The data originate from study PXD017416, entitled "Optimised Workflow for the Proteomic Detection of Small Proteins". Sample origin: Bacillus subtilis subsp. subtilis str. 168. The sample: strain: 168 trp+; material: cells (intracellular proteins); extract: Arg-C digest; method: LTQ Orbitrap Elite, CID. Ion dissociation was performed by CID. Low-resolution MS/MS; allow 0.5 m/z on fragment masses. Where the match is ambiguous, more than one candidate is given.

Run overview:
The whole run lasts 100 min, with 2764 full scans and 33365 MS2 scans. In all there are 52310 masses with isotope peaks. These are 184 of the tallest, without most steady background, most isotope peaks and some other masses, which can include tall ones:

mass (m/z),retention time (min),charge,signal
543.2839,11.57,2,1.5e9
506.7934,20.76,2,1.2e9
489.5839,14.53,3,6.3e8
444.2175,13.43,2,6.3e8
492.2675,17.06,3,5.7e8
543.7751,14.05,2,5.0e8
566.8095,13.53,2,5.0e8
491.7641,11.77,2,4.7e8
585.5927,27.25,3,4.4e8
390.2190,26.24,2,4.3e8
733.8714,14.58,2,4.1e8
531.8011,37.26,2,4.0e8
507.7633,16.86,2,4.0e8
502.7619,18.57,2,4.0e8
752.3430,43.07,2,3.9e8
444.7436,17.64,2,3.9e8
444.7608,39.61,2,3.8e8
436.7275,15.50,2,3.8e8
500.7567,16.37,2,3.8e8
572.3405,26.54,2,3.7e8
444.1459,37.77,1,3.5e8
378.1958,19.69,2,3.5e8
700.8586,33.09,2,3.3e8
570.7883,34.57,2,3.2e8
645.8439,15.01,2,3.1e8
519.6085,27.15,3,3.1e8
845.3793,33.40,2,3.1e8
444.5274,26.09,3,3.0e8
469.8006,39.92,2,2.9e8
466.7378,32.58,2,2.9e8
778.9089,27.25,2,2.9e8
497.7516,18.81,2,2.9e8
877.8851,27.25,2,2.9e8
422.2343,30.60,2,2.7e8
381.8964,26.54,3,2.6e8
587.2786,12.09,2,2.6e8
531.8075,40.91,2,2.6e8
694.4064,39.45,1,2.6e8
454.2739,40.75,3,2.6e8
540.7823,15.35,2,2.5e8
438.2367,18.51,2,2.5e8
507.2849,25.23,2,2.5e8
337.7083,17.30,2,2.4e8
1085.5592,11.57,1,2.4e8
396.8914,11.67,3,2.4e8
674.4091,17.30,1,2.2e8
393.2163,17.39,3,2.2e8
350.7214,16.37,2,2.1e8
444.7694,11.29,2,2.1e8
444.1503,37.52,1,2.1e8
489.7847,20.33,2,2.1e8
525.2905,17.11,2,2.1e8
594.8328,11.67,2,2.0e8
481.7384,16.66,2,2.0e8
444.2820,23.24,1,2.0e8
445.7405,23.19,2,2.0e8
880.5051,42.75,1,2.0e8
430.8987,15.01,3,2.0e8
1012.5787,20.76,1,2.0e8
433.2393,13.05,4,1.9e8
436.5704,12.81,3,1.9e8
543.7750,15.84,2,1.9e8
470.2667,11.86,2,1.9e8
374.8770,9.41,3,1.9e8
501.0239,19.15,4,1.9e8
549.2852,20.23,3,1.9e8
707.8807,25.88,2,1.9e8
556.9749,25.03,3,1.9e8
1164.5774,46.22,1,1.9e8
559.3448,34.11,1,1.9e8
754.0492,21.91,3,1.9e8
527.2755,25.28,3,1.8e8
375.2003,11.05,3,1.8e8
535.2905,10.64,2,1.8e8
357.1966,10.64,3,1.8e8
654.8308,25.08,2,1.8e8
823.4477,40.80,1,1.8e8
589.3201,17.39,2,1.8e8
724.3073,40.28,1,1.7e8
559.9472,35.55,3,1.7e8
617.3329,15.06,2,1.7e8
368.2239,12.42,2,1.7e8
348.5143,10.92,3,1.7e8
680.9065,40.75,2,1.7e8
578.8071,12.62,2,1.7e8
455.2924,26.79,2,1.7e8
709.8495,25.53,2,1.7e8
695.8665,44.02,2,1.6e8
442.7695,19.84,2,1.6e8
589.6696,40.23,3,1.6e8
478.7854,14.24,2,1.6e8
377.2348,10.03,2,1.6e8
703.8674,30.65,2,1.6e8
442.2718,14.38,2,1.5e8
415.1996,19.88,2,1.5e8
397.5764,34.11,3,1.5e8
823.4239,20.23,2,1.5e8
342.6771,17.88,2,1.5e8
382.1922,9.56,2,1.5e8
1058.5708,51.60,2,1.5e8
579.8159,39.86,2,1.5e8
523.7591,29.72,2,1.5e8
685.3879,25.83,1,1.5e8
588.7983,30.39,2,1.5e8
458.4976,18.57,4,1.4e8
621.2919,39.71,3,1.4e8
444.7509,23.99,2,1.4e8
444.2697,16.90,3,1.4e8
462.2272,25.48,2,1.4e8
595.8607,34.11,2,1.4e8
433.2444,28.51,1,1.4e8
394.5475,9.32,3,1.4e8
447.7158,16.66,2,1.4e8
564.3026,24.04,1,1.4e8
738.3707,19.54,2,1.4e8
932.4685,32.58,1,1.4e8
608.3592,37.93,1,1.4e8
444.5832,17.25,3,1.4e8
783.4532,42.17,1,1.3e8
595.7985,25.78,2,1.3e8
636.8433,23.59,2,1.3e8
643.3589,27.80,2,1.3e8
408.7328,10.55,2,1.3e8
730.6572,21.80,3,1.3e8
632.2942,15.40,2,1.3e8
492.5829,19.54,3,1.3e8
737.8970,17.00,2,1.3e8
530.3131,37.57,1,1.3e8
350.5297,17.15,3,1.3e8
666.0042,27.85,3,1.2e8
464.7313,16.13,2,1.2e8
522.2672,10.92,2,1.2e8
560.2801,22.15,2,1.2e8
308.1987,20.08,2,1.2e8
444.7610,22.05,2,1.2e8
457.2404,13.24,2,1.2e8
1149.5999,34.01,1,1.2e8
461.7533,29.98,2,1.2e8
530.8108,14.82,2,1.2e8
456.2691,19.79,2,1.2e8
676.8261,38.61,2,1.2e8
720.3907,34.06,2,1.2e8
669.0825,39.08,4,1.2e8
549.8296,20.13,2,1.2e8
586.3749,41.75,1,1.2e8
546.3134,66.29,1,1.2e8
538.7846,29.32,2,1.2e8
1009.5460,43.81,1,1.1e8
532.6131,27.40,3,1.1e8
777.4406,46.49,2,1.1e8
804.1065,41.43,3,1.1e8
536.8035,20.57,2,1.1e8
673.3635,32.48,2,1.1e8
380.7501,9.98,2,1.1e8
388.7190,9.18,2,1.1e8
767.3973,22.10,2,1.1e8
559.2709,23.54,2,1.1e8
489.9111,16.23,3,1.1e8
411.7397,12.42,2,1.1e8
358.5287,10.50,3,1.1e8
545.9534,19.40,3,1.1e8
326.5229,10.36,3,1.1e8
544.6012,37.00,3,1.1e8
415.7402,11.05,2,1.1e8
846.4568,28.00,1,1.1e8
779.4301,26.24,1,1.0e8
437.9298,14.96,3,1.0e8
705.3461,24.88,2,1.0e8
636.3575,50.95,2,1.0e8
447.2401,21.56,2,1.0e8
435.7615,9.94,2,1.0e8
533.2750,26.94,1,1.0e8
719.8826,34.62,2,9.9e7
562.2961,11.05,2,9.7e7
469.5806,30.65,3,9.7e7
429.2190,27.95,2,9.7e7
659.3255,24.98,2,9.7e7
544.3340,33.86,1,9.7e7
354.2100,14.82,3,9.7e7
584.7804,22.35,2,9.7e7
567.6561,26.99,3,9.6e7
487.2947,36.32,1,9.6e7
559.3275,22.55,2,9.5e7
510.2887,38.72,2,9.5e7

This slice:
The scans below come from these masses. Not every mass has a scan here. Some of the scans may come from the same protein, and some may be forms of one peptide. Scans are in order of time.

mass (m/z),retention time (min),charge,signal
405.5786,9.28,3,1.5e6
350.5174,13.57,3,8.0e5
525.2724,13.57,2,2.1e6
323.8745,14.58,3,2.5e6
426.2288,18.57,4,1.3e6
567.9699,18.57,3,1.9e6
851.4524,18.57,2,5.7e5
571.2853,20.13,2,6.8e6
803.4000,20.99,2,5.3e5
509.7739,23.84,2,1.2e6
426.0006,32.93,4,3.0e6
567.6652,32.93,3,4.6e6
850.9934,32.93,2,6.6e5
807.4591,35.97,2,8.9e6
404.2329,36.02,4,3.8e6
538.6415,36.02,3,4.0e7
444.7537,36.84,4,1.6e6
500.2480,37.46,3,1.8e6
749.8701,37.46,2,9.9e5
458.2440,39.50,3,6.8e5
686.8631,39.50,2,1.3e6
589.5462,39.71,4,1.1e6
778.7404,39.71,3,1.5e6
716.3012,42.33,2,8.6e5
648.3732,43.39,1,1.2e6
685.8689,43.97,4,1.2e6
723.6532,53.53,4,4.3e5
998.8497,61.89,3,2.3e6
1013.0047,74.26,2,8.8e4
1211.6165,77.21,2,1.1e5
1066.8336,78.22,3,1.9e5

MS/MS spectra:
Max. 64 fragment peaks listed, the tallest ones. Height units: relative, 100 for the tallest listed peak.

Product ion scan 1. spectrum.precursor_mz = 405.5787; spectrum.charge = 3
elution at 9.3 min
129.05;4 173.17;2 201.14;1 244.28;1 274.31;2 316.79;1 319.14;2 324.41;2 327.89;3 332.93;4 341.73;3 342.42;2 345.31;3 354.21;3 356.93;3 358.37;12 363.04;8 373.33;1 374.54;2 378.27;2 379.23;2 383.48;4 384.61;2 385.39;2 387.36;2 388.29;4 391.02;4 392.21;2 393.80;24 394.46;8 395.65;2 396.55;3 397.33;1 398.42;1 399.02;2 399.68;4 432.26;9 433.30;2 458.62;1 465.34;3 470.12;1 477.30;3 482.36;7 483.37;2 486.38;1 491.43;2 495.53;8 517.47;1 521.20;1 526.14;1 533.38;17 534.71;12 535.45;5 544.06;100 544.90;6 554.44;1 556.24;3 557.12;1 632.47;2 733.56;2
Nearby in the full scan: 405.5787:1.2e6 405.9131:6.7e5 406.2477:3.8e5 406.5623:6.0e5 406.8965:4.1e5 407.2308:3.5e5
Peak identities: 345.31 [y3 +AVR], 432.26 [y4 +S], 533.38 [y5 +T], 632.47 [y6 +V], 495.53 [y10^2+], 544.06 [y11^2+ +P], 363.04 [y11^3+], 354.21 [b4], 482.36 [b5 +K], 358.37 [y7-H2O^2+], 534.71 [y11-H2O^2+], 465.34 [b5-NH3], 433.30 [y4 isotope], 483.37 [b5 isotope]
What it could be: {"KPGAKTVTSAVR": "secure"}
Source protein: GTP cyclohydrolase 1 (folE, P19465)

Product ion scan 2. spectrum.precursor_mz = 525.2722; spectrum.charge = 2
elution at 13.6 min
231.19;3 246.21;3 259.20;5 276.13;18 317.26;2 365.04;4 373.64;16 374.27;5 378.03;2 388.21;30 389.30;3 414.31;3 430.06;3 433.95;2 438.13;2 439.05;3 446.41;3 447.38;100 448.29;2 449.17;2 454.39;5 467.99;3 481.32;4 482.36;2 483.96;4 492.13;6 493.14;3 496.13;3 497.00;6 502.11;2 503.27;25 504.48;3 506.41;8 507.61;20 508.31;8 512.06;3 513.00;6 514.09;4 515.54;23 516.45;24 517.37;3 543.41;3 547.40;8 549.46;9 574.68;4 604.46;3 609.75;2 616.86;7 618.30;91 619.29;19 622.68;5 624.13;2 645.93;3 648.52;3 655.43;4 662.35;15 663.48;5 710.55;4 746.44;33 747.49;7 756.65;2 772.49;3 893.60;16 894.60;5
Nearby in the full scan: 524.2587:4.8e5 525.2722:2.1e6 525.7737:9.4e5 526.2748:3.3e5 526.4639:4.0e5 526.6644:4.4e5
Peak identities: 246.21 [y2 +AR], 317.26 [y3 +A], 388.21 [y4 +A], 503.27 [y5 +D], 618.30 [y6 +D], 746.44 [y7 +K], 373.64 [y7^2+], 893.60 [y8 +F], 447.38 [y8^2+], 547.40 [b5], 662.35 [b6 +D], 414.31 [b4-H2O], 276.13 [a3], 516.45 [precursor-H2O^2+], 389.30 [y4 isotope], 619.29 [y6 isotope], 663.48 [b6 isotope], 747.49 [y7 isotope], 894.60 [y8 isotope]
What it could be: {"GVFKDDAAAR": "secure"}
Source protein: GTP cyclohydrolase 1 (folE, P19465)

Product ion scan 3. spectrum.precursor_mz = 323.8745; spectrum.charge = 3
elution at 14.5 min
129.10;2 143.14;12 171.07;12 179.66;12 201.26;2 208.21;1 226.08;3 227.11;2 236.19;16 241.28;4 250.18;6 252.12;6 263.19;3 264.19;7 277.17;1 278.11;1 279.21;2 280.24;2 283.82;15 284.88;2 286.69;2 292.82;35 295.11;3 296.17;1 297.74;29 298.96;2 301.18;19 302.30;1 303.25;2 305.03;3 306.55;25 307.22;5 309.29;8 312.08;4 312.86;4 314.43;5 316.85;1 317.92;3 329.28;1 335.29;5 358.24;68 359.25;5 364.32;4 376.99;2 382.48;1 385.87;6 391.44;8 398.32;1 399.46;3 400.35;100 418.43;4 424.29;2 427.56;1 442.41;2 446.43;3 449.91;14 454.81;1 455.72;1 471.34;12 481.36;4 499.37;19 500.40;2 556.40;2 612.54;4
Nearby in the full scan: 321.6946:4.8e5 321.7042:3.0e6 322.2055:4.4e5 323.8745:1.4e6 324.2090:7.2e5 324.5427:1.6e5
Peak identities: 499.37 [y4], 250.18 [y4^2+], 306.55 [y5^2+ +I], 358.24 [b3 +KKT], 179.66 [b3^2+], 471.34 [b4 +I], 236.19 [b4^2+], 292.82 [b5^2+ +L], 283.82 [b5-H2O^2+], 359.25 [b3 isotope], 500.40 [y4 isotope]
What it could be: {"KKTILNPR": "favoured"}
Source protein: Uncharacterized protein (SC09_contig4orf00186, A0A0D1KGV1), if the peptide is right

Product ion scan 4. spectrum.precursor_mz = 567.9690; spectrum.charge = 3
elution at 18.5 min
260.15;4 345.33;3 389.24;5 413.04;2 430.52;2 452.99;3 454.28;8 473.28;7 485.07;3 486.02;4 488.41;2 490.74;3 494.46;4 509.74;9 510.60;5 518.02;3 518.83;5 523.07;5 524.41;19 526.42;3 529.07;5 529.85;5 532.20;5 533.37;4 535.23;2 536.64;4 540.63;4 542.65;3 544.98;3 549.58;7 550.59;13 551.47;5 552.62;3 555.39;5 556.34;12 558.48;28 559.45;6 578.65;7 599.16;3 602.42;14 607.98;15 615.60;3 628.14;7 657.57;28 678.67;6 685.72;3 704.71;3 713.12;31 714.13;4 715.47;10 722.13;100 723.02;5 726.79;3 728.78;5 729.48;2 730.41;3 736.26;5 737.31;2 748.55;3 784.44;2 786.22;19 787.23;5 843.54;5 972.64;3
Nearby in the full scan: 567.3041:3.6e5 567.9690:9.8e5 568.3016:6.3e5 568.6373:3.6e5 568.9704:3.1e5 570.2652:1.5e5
Peak identities: 345.33 [y3 +AVR], 473.28 [y4 +Q], 602.42 [y5 +E], 715.47 [y6 +I], 843.54 [y7 +Q], 972.64 [y8 +E], 607.98 [y10^2+ +NK], 657.57 [y11^2+ +V], 722.13 [y12^2+ +E], 786.22 [y13^2+ +K], 524.41 [y13^3+], 260.15 [b2 +MK], 389.24 [b3 +E], 488.41 [b4 +V], 730.41 [b6 +NK], 713.12 [y12-H2O^2+], 550.59 [y9^2+ or b9^2+]
What it could be: {"MKEVNKEQIEQAVR": "secure"}
Source protein: GTP cyclohydrolase 1 (folE, P19465)

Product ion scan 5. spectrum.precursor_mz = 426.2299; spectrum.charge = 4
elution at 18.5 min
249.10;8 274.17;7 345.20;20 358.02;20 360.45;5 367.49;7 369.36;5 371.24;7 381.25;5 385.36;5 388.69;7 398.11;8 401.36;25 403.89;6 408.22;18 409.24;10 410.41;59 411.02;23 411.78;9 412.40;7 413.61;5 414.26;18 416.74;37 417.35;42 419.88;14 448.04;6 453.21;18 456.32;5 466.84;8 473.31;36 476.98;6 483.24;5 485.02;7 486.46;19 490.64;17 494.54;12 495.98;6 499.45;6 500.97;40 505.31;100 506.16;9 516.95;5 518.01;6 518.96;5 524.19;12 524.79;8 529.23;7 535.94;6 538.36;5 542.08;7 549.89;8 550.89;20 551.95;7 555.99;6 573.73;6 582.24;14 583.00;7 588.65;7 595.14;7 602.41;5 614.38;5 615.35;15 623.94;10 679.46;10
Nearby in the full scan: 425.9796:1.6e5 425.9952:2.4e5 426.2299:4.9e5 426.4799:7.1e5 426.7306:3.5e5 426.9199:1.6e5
Peak identities: 274.17 [y2 +VR], 345.20 [y3 +A], 473.31 [y4 +Q], 494.54 [b8^2+], 615.35 [b10^2+ +IE], 679.46 [b11^2+ +Q], 550.89 [y9^2+ or b9^2+]
What it could be: {"MKEVNKEQIEQAVR": "secure"}
Source protein: GTP cyclohydrolase 1 (folE, P19465)

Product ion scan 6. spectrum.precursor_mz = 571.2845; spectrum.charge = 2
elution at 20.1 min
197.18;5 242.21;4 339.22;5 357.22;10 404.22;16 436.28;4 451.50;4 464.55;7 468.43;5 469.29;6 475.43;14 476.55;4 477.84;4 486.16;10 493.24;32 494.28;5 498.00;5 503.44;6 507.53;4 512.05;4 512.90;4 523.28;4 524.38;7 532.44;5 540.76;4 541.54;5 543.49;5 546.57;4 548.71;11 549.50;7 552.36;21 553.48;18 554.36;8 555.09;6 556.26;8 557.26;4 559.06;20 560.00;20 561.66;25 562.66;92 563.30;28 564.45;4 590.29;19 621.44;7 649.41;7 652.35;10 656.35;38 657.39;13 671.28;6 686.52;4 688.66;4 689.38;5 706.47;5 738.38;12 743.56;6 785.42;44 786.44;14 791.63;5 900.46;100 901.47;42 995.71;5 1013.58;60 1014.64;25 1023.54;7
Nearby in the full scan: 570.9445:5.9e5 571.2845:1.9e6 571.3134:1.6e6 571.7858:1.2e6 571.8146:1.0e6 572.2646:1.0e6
Peak identities: 436.28 [y3 +FNR], 493.24 [y4 +G], 656.35 [y5 +Y], 785.42 [y6 +E], 900.46 [y7 +D], 1013.58 [y8 +I], 242.21 [b2 +KI], 357.22 [b3 +D], 486.16 [b4 +E], 649.41 [b5 +Y], 706.47 [b6 +G], 339.22 [b3-H2O], 469.29 [b4-NH3], 689.38 [b6-NH3], 562.66 [precursor-H2O^2+], 494.28 [y4 isotope], 657.39 [y5 isotope], 786.44 [y6 isotope], 901.47 [y7 isotope], 1014.64 [y8 isotope]
What it could be: {"KIDEYGFNR": "secure"}
Source protein: Hydroxymethylpyrimidine/phosphomethylpyrimidine kinase (thiD, O31620)

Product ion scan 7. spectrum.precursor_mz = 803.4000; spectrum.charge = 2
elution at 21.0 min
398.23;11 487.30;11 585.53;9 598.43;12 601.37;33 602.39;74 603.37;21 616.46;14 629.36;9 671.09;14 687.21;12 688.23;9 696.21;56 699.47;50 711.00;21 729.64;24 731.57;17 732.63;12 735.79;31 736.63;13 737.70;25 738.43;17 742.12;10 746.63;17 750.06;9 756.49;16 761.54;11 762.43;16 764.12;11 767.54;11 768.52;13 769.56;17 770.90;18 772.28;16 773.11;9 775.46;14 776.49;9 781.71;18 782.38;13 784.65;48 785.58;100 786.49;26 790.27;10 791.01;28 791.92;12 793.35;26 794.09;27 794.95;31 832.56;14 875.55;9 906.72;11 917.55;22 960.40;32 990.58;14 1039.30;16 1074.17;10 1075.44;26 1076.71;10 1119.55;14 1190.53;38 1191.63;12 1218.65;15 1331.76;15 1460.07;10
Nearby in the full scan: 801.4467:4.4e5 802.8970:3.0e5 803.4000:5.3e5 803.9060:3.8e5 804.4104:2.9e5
Peak identities: 487.30 [y4], 616.46 [y5 +E], 832.56 [y7 +TD], 960.40 [y8 +K], 1075.44 [y9 +D], 1190.53 [y10 +D], 696.21 [y12^2+ +SI], 1119.55 [b10], 1218.65 [b11 +V], 1331.76 [b12 +I], 398.23 [b4-H2O], 1191.63 [y10 isotope]
What it could be: {"NTSIDDKTDEVIQK": "secure"}
Source protein: Dihydrolipoyllysine-residue acetyltransferase component of pyruvate dehydrogenase complex (pdhC, P21883)

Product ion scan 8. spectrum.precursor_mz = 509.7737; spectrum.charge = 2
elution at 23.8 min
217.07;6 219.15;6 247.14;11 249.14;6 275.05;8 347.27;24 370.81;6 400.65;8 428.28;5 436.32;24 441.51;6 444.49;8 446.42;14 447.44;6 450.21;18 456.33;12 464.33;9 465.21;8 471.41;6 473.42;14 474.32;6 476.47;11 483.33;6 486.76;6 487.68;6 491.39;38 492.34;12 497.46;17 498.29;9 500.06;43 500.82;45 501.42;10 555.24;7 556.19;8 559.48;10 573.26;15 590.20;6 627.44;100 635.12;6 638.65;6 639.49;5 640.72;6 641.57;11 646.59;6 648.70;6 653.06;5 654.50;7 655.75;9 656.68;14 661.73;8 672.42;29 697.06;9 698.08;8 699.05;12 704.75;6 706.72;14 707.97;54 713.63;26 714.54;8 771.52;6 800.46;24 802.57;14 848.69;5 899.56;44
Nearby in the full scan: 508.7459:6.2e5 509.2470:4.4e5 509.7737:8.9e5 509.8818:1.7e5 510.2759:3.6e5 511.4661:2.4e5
Peak identities: no assignments
What it could be: unknown

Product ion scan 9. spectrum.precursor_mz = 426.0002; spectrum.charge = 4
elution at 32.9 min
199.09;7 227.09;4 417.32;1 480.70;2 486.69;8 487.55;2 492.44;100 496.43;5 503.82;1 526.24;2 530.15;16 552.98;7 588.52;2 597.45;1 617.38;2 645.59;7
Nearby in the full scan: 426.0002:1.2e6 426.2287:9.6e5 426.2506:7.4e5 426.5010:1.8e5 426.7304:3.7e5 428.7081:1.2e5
Peak identities: 496.43 [y8^2+], 552.98 [y9^2+ +L], 645.59 [y11^2+ +NA], 492.44 [y13^3+ +GQ], 530.15 [y14^3+ +I], 227.09 [b2 +LI], 199.09 [a2]
What it could be: {"LIGQNALQLFKKGDR": "probable"}
Source protein: Methylthioribose-1-phosphate isomerase (mtnA, O31662)

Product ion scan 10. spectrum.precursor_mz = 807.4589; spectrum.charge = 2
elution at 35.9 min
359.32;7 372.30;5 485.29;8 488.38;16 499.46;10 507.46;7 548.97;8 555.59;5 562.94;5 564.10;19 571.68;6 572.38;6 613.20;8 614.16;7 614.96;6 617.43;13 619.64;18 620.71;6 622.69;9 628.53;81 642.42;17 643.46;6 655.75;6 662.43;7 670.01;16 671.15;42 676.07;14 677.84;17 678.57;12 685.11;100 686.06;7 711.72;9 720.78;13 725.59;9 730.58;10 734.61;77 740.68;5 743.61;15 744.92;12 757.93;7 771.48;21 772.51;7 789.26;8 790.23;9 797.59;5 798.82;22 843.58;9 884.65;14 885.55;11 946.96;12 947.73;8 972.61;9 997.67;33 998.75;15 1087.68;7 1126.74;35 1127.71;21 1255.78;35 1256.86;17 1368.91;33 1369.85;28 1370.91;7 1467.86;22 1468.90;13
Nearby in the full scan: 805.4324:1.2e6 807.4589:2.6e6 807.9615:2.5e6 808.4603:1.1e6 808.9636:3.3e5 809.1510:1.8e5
Peak identities: 359.32 [y3 +LVK], 488.38 [y4 +E], 617.43 [y5 +E], 730.58 [y6 +I], 843.58 [y7 +L], 972.61 [y8 +E], 1087.68 [y9 +D], 622.69 [y10^2+ +R], 743.61 [y12^2+ +LE], 642.42 [b5], 771.48 [b6 +E], 884.65 [b7 +L], 997.67 [b8 +I], 1126.74 [b9 +E], 564.10 [b9^2+], 1255.78 [b10 +E], 628.53 [b10^2+], 1368.91 [b11 +L], 685.11 [b11^2+], 1467.86 [b12 +V], 499.46 [a4], 734.61 [b12^2+ or y12-H2O^2+], 798.82 [precursor-H2O^2+], 643.46 [b5 isotope], 772.51 [b6 isotope], 998.75 [b8 isotope], 1127.71 [b9 isotope], 1256.86 [b10 isotope], 1369.85 [b11 isotope]
What it could be: {"KLERDELIEELVK": "secure"}
Source protein: UPF0297 protein YrzL (yrzL, Q7WY61)

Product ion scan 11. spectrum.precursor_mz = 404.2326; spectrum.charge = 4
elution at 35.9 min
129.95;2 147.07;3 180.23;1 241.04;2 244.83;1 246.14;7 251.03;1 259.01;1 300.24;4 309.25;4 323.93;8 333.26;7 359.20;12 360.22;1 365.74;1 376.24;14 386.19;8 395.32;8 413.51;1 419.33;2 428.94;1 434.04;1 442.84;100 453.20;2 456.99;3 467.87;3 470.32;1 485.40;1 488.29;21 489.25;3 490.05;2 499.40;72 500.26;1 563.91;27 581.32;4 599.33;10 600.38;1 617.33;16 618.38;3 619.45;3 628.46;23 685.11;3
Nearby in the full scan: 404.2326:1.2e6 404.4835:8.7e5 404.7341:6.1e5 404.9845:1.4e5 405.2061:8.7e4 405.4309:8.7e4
The same neutral mass as scan 10, in a different charge state and at about the same time. Shared peaks include that scan's b9^2+, b10^2+, b11^2+, y3, y4 and y5.
Peak identities: 147.07 [y1 +K], 246.14 [y2 +V], 359.20 [y3 +L], 488.29 [y4 +E], 617.33 [y5 +E], 309.25 [y5^2+], 386.19 [b6^2+], 442.84 [b7^2+ +L], 499.40 [b8^2+ +I], 563.91 [b9^2+ +E], 376.24 [b9^3+], 628.46 [b10^2+ +E], 685.11 [b11^2+ +L], 129.95 [y1-NH3], 599.33 [y5-H2O], 360.22 [y3 isotope], 489.25 [y4 isotope], 600.38 [y5-H2O isotope], 618.38 [y5 isotope]
What it could be: {"KLERDELIEELVK": "secure"}
Source protein: UPF0297 protein YrzL (yrzL, Q7WY61)

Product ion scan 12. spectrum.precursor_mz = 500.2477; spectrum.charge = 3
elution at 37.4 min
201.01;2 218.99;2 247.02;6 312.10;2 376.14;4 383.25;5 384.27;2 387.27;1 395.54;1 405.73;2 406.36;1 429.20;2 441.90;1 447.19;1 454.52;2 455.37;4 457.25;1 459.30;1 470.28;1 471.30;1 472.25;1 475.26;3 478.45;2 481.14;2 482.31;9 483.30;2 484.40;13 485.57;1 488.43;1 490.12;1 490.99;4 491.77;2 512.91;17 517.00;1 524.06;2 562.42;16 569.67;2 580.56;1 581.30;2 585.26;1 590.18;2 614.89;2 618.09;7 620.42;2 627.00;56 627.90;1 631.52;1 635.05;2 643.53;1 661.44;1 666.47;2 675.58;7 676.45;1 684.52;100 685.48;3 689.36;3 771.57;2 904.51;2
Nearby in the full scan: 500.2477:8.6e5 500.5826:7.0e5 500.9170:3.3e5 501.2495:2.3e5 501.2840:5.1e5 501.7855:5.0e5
Peak identities: 383.25 [y3 +AHR], 482.31 [y4 +V], 405.73 [y7^2+ +TNL], 455.37 [y8^2+ +V], 512.91 [y9^2+ +D], 562.42 [y10^2+ +V], 627.00 [y11^2+ +E], 684.52 [y12^2+ +D], 247.02 [b2 +MD], 376.14 [b3 +E], 475.26 [b4 +V], 689.36 [b6 +DV], 618.09 [y11-H2O^2+], 675.58 [y12-H2O^2+], 384.27 [y3 isotope], 483.30 [y4 isotope]
What it could be: {"MDEVDVTNLVAHR": "secure"}
Source protein: Dihydrolipoyllysine-residue acetyltransferase component of pyruvate dehydrogenase complex (pdhC, P21883)

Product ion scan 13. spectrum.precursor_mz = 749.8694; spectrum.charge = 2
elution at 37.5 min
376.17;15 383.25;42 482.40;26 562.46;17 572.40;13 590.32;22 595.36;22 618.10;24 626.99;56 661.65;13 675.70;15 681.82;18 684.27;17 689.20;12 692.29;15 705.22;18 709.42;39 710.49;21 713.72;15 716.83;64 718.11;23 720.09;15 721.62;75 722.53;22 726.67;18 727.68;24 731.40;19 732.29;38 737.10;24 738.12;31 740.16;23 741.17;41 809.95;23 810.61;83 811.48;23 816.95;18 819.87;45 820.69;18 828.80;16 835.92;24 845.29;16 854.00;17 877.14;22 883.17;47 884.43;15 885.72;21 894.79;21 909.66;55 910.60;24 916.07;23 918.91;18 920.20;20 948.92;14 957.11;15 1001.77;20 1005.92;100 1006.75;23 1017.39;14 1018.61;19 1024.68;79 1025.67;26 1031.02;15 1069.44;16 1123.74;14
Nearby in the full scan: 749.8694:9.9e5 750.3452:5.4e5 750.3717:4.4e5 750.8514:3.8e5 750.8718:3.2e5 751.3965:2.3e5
The same neutral mass as scan 12, in a different charge state and at about the same time. Shared peaks include scan 12's b3, y3, y4 and y11^2+.
Peak identities: 383.25 [y3 +AHR], 482.40 [y4 +V], 595.36 [y5 +L], 709.42 [y6 +N], 810.61 [y7 +T], 909.66 [y8 +V], 1024.68 [y9 +D], 1123.74 [y10 +V], 626.99 [y11^2+ +E], 376.17 [b3 +MDE], 590.32 [b5 +VD], 572.40 [b5-H2O], 562.46 [y10^2+ or a5], 741.17 [precursor-H2O^2+], 710.49 [y6 isotope], 811.48 [y7 isotope], 910.60 [y8 isotope], 1025.67 [y9 isotope]
What it could be: {"MDEVDVTNLVAHR": "secure"}
Source protein: Dihydrolipoyllysine-residue acetyltransferase component of pyruvate dehydrogenase complex (pdhC, P21883)

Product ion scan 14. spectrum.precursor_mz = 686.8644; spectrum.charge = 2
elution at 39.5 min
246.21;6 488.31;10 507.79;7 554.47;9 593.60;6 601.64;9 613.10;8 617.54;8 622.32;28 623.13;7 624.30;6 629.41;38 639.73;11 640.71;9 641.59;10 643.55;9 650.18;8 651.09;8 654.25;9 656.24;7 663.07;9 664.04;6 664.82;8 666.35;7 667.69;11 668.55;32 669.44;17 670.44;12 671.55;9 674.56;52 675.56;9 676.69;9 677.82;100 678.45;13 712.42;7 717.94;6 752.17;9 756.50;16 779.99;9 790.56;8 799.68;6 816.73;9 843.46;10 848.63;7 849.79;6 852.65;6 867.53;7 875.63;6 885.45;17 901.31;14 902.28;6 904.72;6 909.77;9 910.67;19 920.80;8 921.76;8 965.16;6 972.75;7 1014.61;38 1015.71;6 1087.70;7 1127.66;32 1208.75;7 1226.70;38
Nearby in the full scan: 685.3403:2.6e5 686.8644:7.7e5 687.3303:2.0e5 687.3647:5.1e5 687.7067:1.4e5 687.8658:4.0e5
Compared with scan 11, the neutral mass is about 241.19 Da lighter. Recurring here: scan 11's y2, y4 and y5.
Peak identities: 246.21 [y2 +VK], 488.31 [y4 +EL], 617.54 [y5 +E], 843.46 [y7 +LI], 972.75 [y8 +E], 1087.70 [y9 +D], 622.32 [y10^2+ +R], 643.55 [b5], 756.50 [b6 +I], 885.45 [b7 +E], 1014.61 [b8 +E], 1127.66 [b9 +L], 1226.70 [b10 +V], 712.42 [y6-H2O], 867.53 [b7-H2O], 1208.75 [b10-H2O], 677.82 [precursor-H2O^2+], 1015.71 [b8 isotope]
What it could be: {"ERDELIEELVK": "secure"}
Source protein: UPF0297 protein YrzL (yrzL, Q7WY61)

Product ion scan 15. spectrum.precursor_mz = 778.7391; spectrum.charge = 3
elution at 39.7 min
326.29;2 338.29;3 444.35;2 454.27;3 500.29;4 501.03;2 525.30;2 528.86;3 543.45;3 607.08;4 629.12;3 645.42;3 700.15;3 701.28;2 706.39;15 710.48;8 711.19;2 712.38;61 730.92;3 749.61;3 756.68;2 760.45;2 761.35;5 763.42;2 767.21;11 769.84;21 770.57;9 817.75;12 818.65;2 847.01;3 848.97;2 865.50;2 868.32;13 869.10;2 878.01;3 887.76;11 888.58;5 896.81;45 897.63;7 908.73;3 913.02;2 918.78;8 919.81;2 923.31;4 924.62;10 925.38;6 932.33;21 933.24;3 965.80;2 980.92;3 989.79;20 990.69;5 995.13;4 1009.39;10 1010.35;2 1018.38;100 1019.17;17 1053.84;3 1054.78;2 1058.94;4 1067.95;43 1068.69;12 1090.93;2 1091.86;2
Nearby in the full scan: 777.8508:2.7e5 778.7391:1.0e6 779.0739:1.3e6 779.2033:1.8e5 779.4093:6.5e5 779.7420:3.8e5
Peak identities: 710.48 [y13^2+], 817.75 [y15^2+ +TL], 868.32 [y16^2+ +T], 896.81 [y17^2+ +G], 932.33 [y18^2+ +A], 989.79 [y19^2+ +D], 1018.38 [y20^2+ +G], 1067.95 [y21^2+ +V], 454.27 [b5-H2O], 525.30 [b6-H2O], 706.39 [y21-H2O^3+ or y21-NH3^3+], 767.21 [y14^2+ or b16-H2O^2+], 1009.39 [y20-H2O^2+ or y20-NH3^2+]
What it could be: {"SLVGDAGTTLYTVGSQKEVPGVR": "secure"}
Source protein: Diaminopimelate decarboxylase (lysA, P23630)

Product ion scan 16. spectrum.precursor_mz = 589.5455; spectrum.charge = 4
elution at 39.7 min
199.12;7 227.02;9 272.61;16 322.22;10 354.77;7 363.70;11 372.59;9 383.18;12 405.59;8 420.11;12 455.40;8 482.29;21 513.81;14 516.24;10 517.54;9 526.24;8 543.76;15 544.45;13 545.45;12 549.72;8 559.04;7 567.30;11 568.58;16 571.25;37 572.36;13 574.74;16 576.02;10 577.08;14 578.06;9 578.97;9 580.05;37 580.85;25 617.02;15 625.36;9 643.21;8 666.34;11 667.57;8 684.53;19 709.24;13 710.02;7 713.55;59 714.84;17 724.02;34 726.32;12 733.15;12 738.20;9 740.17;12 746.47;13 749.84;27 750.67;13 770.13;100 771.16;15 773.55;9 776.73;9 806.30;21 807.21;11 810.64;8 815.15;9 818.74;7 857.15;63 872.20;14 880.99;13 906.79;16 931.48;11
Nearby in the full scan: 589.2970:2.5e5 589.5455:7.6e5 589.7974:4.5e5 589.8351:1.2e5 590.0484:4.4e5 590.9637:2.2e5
Relative to scan 13, this peptide measures about 856.43 Da heavier. Shared peaks include scan 13's y3, y4, y6 and y7.
Peak identities: 383.18 [y3 +AHR], 482.29 [y4 +V], 709.24 [y6 +NL], 810.64 [y7 +T], 455.40 [y8^2+ +V], 684.53 [y12^2+], 749.84 [y13^2+ +M], 857.15 [y15^2+ +TL], 906.79 [y16^2+ +V], 272.61 [b5^2+], 643.21 [b6 +V], 322.22 [b6^2+], 617.02 [b11^2+], 666.34 [b12^2+ +V], 724.02 [b13^2+ +D], 773.55 [b14^2+ +V], 880.99 [b16^2+ +TN], 526.24 [b5-H2O], 726.32 [b7-H2O], 516.24 [b14^3+ or a5], 625.36 [b6-H2O or b17^3+]
What it could be: {"HTAPHVTLMDEVDVTNLVAHR": "secure"}
Source protein: Dihydrolipoyllysine-residue acetyltransferase component of pyruvate dehydrogenase complex (pdhC, P21883)

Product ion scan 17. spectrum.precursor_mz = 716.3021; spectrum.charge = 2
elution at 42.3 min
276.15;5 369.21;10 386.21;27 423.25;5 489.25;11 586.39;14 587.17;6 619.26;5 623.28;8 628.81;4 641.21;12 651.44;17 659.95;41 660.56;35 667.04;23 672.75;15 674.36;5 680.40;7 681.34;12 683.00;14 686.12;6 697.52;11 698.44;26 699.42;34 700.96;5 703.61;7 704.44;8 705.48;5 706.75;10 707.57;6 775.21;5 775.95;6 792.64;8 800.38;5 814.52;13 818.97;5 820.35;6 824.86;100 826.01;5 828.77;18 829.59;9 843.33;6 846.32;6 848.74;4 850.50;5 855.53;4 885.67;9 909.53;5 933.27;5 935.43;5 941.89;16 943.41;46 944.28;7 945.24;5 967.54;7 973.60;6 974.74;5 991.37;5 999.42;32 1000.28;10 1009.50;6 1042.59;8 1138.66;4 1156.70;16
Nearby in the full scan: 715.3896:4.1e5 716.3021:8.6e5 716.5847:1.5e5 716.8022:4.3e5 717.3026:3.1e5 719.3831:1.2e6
Peak identities: 423.25 [y3 +EFK], 586.39 [y4 +Y], 699.42 [y5 +L], 814.52 [y6 +D], 943.41 [y7 +E], 1042.59 [y8 +V], 1156.70 [y9 +N], 276.15 [b2 +DC(cam)], 489.25 [b4 +NV], 846.32 [b7 +EDL], 1009.50 [b8 +Y], 681.34 [y5-H2O], 991.37 [b8-H2O], 944.28 [y7 isotope]
What it could be: {"DC(cam)NVEDLYEFK": "secure"}
Source protein: SPbeta prophage-derived uncharacterized HTH-type transcriptional regulator YopS (yopS, O34766)

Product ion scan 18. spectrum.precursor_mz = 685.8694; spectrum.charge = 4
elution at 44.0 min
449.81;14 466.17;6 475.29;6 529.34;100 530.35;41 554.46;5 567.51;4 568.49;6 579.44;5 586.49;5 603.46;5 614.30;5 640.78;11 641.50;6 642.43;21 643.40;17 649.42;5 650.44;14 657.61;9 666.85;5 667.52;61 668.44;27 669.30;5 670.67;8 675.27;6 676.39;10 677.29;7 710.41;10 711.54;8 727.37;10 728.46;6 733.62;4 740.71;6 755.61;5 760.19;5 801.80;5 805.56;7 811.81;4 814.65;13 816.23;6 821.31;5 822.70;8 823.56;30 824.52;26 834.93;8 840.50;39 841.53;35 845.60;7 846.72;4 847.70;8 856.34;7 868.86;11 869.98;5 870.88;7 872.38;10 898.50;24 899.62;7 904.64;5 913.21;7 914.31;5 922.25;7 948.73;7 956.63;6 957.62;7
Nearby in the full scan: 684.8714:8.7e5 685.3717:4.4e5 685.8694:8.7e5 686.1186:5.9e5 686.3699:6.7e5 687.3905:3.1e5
Peak identities: 475.29 [y4], 898.50 [y8], 640.78 [y12^2+], 727.37 [y21^3+], 675.27 [b5], 872.38 [b16^2+], 449.81 [y8^2+ or b8-H2O^2+], 899.62 [y8 isotope]
What it could be: {"HYFNIGIAADTEKGLLVPVVKNADR": "secure"}
Source protein: Dihydrolipoyllysine-residue acetyltransferase component of pyruvate dehydrogenase complex (pdhC, P21883)

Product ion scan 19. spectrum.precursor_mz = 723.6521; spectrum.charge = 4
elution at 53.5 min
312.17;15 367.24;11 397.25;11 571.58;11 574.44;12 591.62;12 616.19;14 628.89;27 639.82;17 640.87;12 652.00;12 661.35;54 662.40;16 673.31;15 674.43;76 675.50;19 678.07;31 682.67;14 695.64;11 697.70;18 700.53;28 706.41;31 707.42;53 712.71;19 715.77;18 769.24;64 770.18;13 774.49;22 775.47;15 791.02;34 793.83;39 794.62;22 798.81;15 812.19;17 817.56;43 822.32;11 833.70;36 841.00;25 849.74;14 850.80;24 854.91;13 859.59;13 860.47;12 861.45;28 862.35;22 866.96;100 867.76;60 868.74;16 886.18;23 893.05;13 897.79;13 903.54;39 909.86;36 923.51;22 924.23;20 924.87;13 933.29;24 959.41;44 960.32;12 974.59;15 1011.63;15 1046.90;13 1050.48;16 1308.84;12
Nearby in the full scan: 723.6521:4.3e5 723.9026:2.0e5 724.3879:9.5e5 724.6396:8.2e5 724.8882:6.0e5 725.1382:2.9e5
Peak identities: 312.17 [y2 +HR], 574.44 [y4 +FD], 661.35 [y5 +S], 774.49 [y6 +L], 861.45 [y7 +S], 974.59 [y8 +L], 678.07 [y12^2+], 798.81 [y15^2+ +VAA], 793.83 [y22^3+], 769.24 [b15^2+], 817.56 [b16^2+ +P], 866.96 [b17^2+ +V], 923.51 [b18^2+ +L], 616.19 [b18^3+], 959.41 [b19^2+ +A], 706.41 [b21^3+ +LS], 822.32 [b24^3+ +LSF], 707.42 [b7-H2O], 662.40 [y5 isotope]
What it could be: {"IAEKAIVRDGEIVAAPVLALSLSFDHR at M+1": "secure"}
Source protein: Dihydrolipoyllysine-residue acetyltransferase component of pyruvate dehydrogenase complex (pdhC, P21883)

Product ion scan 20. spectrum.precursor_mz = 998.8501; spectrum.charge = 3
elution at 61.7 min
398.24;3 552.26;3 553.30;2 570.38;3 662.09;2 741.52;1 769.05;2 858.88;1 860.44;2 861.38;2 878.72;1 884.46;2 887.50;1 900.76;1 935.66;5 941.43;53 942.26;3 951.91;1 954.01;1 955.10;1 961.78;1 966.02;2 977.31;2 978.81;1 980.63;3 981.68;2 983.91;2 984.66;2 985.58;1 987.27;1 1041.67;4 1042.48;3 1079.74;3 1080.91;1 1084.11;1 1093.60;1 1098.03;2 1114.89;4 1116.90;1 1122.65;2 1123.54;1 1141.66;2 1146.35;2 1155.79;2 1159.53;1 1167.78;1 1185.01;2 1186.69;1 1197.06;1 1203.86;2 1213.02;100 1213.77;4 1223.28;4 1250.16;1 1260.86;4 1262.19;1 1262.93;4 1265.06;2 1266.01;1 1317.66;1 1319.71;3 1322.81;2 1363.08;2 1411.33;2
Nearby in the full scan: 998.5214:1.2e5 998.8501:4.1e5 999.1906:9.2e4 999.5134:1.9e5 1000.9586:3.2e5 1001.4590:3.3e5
Peak identities: 1322.81 [y12], 662.09 [y12^2+], 983.91 [y18^2+], 1041.67 [y19^2+ +N(deam)], 1213.02 [y22^2+ +PVF], 1262.93 [y23^2+ +V], 1319.71 [y24^2+ +N], 941.43 [y26^3+ +PS], 570.38 [b6], 552.26 [b6-H2O]
What it could be: {"TAPSNVPVFN(deam)PAFDITPHDLISGIITEK": "favoured"}
Source protein: Methylthioribose-1-phosphate isomerase (mtnA, O31662), if the peptide is right

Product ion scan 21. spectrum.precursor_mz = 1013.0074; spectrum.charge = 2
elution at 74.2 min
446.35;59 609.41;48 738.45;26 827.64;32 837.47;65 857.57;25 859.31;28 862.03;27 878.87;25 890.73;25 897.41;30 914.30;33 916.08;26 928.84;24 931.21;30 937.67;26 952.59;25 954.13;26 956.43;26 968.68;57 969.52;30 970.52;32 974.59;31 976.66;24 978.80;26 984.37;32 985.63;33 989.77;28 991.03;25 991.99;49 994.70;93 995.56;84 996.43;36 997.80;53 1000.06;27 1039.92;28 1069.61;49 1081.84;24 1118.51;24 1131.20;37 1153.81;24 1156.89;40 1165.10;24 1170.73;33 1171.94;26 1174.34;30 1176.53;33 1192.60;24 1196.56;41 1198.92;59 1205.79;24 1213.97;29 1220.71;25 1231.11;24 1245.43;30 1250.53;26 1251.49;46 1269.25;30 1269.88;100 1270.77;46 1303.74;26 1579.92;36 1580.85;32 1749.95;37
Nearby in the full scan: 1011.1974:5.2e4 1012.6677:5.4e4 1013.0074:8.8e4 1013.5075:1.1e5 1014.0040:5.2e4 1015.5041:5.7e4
Peak identities: 446.35 [y4], 609.41 [y5 +Y], 837.47 [y7 +DL], 968.68 [y8 +M], 1069.61 [y9 +T], 1198.92 [y10 +E], 1269.88 [y11 +A], 827.64 [b8], 956.43 [b9 +E], 1303.74 [b12 +TMD], 1579.92 [b14 +LY], 1749.95 [b16 +GI], 738.45 [b7-H2O], 1170.73 [b11-H2O], 969.52 [y8 isotope], 1270.77 [y11 isotope], 1580.85 [b14 isotope]
What it could be: {"DLVIDSIAETMDLYGITR": "secure"}
Source protein: HTH-type transcriptional repressor GbsR (gbsR, P71015)

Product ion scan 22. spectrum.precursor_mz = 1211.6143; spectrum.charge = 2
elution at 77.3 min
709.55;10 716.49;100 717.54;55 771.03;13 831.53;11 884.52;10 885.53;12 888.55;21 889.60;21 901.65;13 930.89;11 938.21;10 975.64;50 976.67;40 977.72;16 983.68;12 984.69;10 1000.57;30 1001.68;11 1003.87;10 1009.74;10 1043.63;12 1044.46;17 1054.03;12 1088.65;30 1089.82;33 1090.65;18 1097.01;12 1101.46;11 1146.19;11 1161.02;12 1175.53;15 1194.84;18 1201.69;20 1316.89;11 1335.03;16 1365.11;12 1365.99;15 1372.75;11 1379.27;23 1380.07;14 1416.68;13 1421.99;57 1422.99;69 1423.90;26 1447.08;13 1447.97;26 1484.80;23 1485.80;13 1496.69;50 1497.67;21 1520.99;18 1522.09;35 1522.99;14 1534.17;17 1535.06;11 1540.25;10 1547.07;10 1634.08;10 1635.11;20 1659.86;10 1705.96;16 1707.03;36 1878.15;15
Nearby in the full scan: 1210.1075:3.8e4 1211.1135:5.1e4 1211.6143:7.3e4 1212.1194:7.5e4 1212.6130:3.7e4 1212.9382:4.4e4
Peak identities: 716.49 [y6], 831.53 [y7 +D], 888.55 [y8 +G], 975.64 [y9 +S], 1088.65 [y10 +L], 1201.69 [y11 +L], 1421.99 [y13 +GY], 1520.99 [y14 +V], 1634.08 [y15 +I], 1878.15 [y17 +N(deam)Q(deam)], 1447.97 [b13], 1707.03 [b16 +SGD], 884.52 [b8-H2O], 885.53 [b8-NH3], 983.68 [b9-H2O], 1316.89 [b12-H2O], 717.54 [y6 isotope], 976.67 [y9 isotope]
What it could be: {"GYNPIN(deam)Q(deam)IVGYLLSGDPAYIPR": "favoured", "GYN(deam)PINQ(deam)IVGYLLSGDPAYIPR": "outside chance", "GYN(deam)PIN(deam)QIVGYLLSGDPAYIPR": "outside chance"}
The peaks do not settle the modification site.
Source protein: UPF0297 protein YrzL (yrzL, Q7WY61)

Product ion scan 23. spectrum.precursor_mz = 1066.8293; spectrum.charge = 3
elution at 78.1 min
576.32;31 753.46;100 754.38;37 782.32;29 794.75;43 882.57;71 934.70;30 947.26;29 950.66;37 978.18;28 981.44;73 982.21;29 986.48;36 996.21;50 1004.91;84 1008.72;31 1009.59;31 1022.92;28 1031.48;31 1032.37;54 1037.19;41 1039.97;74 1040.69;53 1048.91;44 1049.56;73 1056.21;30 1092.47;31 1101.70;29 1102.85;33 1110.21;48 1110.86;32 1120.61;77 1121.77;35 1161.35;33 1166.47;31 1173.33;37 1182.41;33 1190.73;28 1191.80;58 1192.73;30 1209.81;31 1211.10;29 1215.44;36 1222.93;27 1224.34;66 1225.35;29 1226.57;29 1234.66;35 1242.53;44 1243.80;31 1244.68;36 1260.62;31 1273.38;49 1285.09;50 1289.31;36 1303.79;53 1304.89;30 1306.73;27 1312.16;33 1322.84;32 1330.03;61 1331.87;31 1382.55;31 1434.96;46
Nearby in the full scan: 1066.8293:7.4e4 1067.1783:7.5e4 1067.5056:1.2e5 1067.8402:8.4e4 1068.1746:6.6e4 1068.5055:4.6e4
Peak identities: 576.32 [y5], 1260.62 [y11], 1331.87 [y12 +A], 947.26 [y17^2+], 1004.91 [y18^2+ +D], 1039.97 [y19^2+ +A], 1161.35 [y21^2+ +EI], 1120.61 [b9], 1306.73 [b11 +AD], 934.70 [b16^2+], 1312.16 [b23^2+], 1121.77 [b9 isotope]
What it could be: {"EIYETLEEIADSC(cam)QSVANNLETIIMKNA": "probable"}
Source protein: UPF0111 protein YkaA (ykaA, O34454)

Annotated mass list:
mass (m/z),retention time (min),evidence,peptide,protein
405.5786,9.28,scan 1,KPGAKTVTSAVR,folE
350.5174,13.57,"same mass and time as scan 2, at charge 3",GVFKDDAAAR,folE
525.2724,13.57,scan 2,GVFKDDAAAR,folE
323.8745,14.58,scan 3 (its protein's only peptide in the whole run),KKTILNPR (uncertain),"Uncharacterized protein (A0A0D1KGV1), if the peptide is right (rests on one peptide)"
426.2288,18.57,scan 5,MKEVNKEQIEQAVR,folE
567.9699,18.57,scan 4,MKEVNKEQIEQAVR,folE
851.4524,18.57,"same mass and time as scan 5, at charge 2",MKEVNKEQIEQAVR,folE
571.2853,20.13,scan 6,KIDEYGFNR,thiD
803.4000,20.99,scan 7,NTSIDDKTDEVIQK,pdhC
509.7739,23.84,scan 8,unknown,-
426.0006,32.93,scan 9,LIGQNALQLFKKGDR,mtnA
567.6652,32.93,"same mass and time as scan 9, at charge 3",LIGQNALQLFKKGDR,mtnA
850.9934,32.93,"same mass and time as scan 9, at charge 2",LIGQNALQLFKKGDR,mtnA
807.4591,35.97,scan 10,KLERDELIEELVK,yrzL
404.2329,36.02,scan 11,KLERDELIEELVK,yrzL
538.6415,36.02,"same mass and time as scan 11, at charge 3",KLERDELIEELVK,yrzL
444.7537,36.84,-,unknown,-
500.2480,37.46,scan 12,MDEVDVTNLVAHR,pdhC
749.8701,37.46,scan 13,MDEVDVTNLVAHR,pdhC
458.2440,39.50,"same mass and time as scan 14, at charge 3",ERDELIEELVK,yrzL
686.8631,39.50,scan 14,ERDELIEELVK,yrzL
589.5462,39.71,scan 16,HTAPHVTLMDEVDVTNLVAHR,pdhC
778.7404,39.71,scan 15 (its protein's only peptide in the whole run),SLVGDAGTTLYTVGSQKEVPGVR,lysA (rests on one peptide)
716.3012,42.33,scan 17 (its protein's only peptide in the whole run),DC(cam)NVEDLYEFK,yopS (rests on one peptide)
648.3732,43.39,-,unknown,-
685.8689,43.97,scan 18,HYFNIGIAADTEKGLLVPVVKNADR,pdhC
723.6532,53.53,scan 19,IAEKAIVRDGEIVAAPVLALSLSFDHR at M+1,pdhC
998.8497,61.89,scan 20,TAPSNVPVFN(deam)PAFDITPHDLISGIITEK (uncertain),"mtnA, if the peptide is right"
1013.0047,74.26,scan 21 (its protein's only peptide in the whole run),DLVIDSIAETMDLYGITR,gbsR (rests on one peptide)
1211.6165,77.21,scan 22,GYNPIN(deam)Q(deam)IVGYLLSGDPAYIPR (site uncertain),yrzL
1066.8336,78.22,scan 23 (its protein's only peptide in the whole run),EIYETLEEIADSC(cam)QSVANNLETIIMKNA,ykaA (rests on one peptide)

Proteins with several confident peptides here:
- Scans 1, 2, 4 and 5: 3 peptides of GTP cyclohydrolase 1 (folE, P19465). These scans cover residues 1-14 and 158-179 of its 190 residues.
- Scans 7, 12, 13, 16, 18 and 19: 5 peptides of Dihydrolipoyllysine-residue acetyltransferase component of pyruvate dehydrogenase complex (pdhC, P21883). These scans cover residues 233-253, 288-326 and 388-414 of its 442 residues.
- Scans 10, 11, 14 and 22: 3 peptides of UPF0297 protein YrzL (yrzL, Q7WY61). These scans cover residues 36-57 and 67-79 of its 88 residues.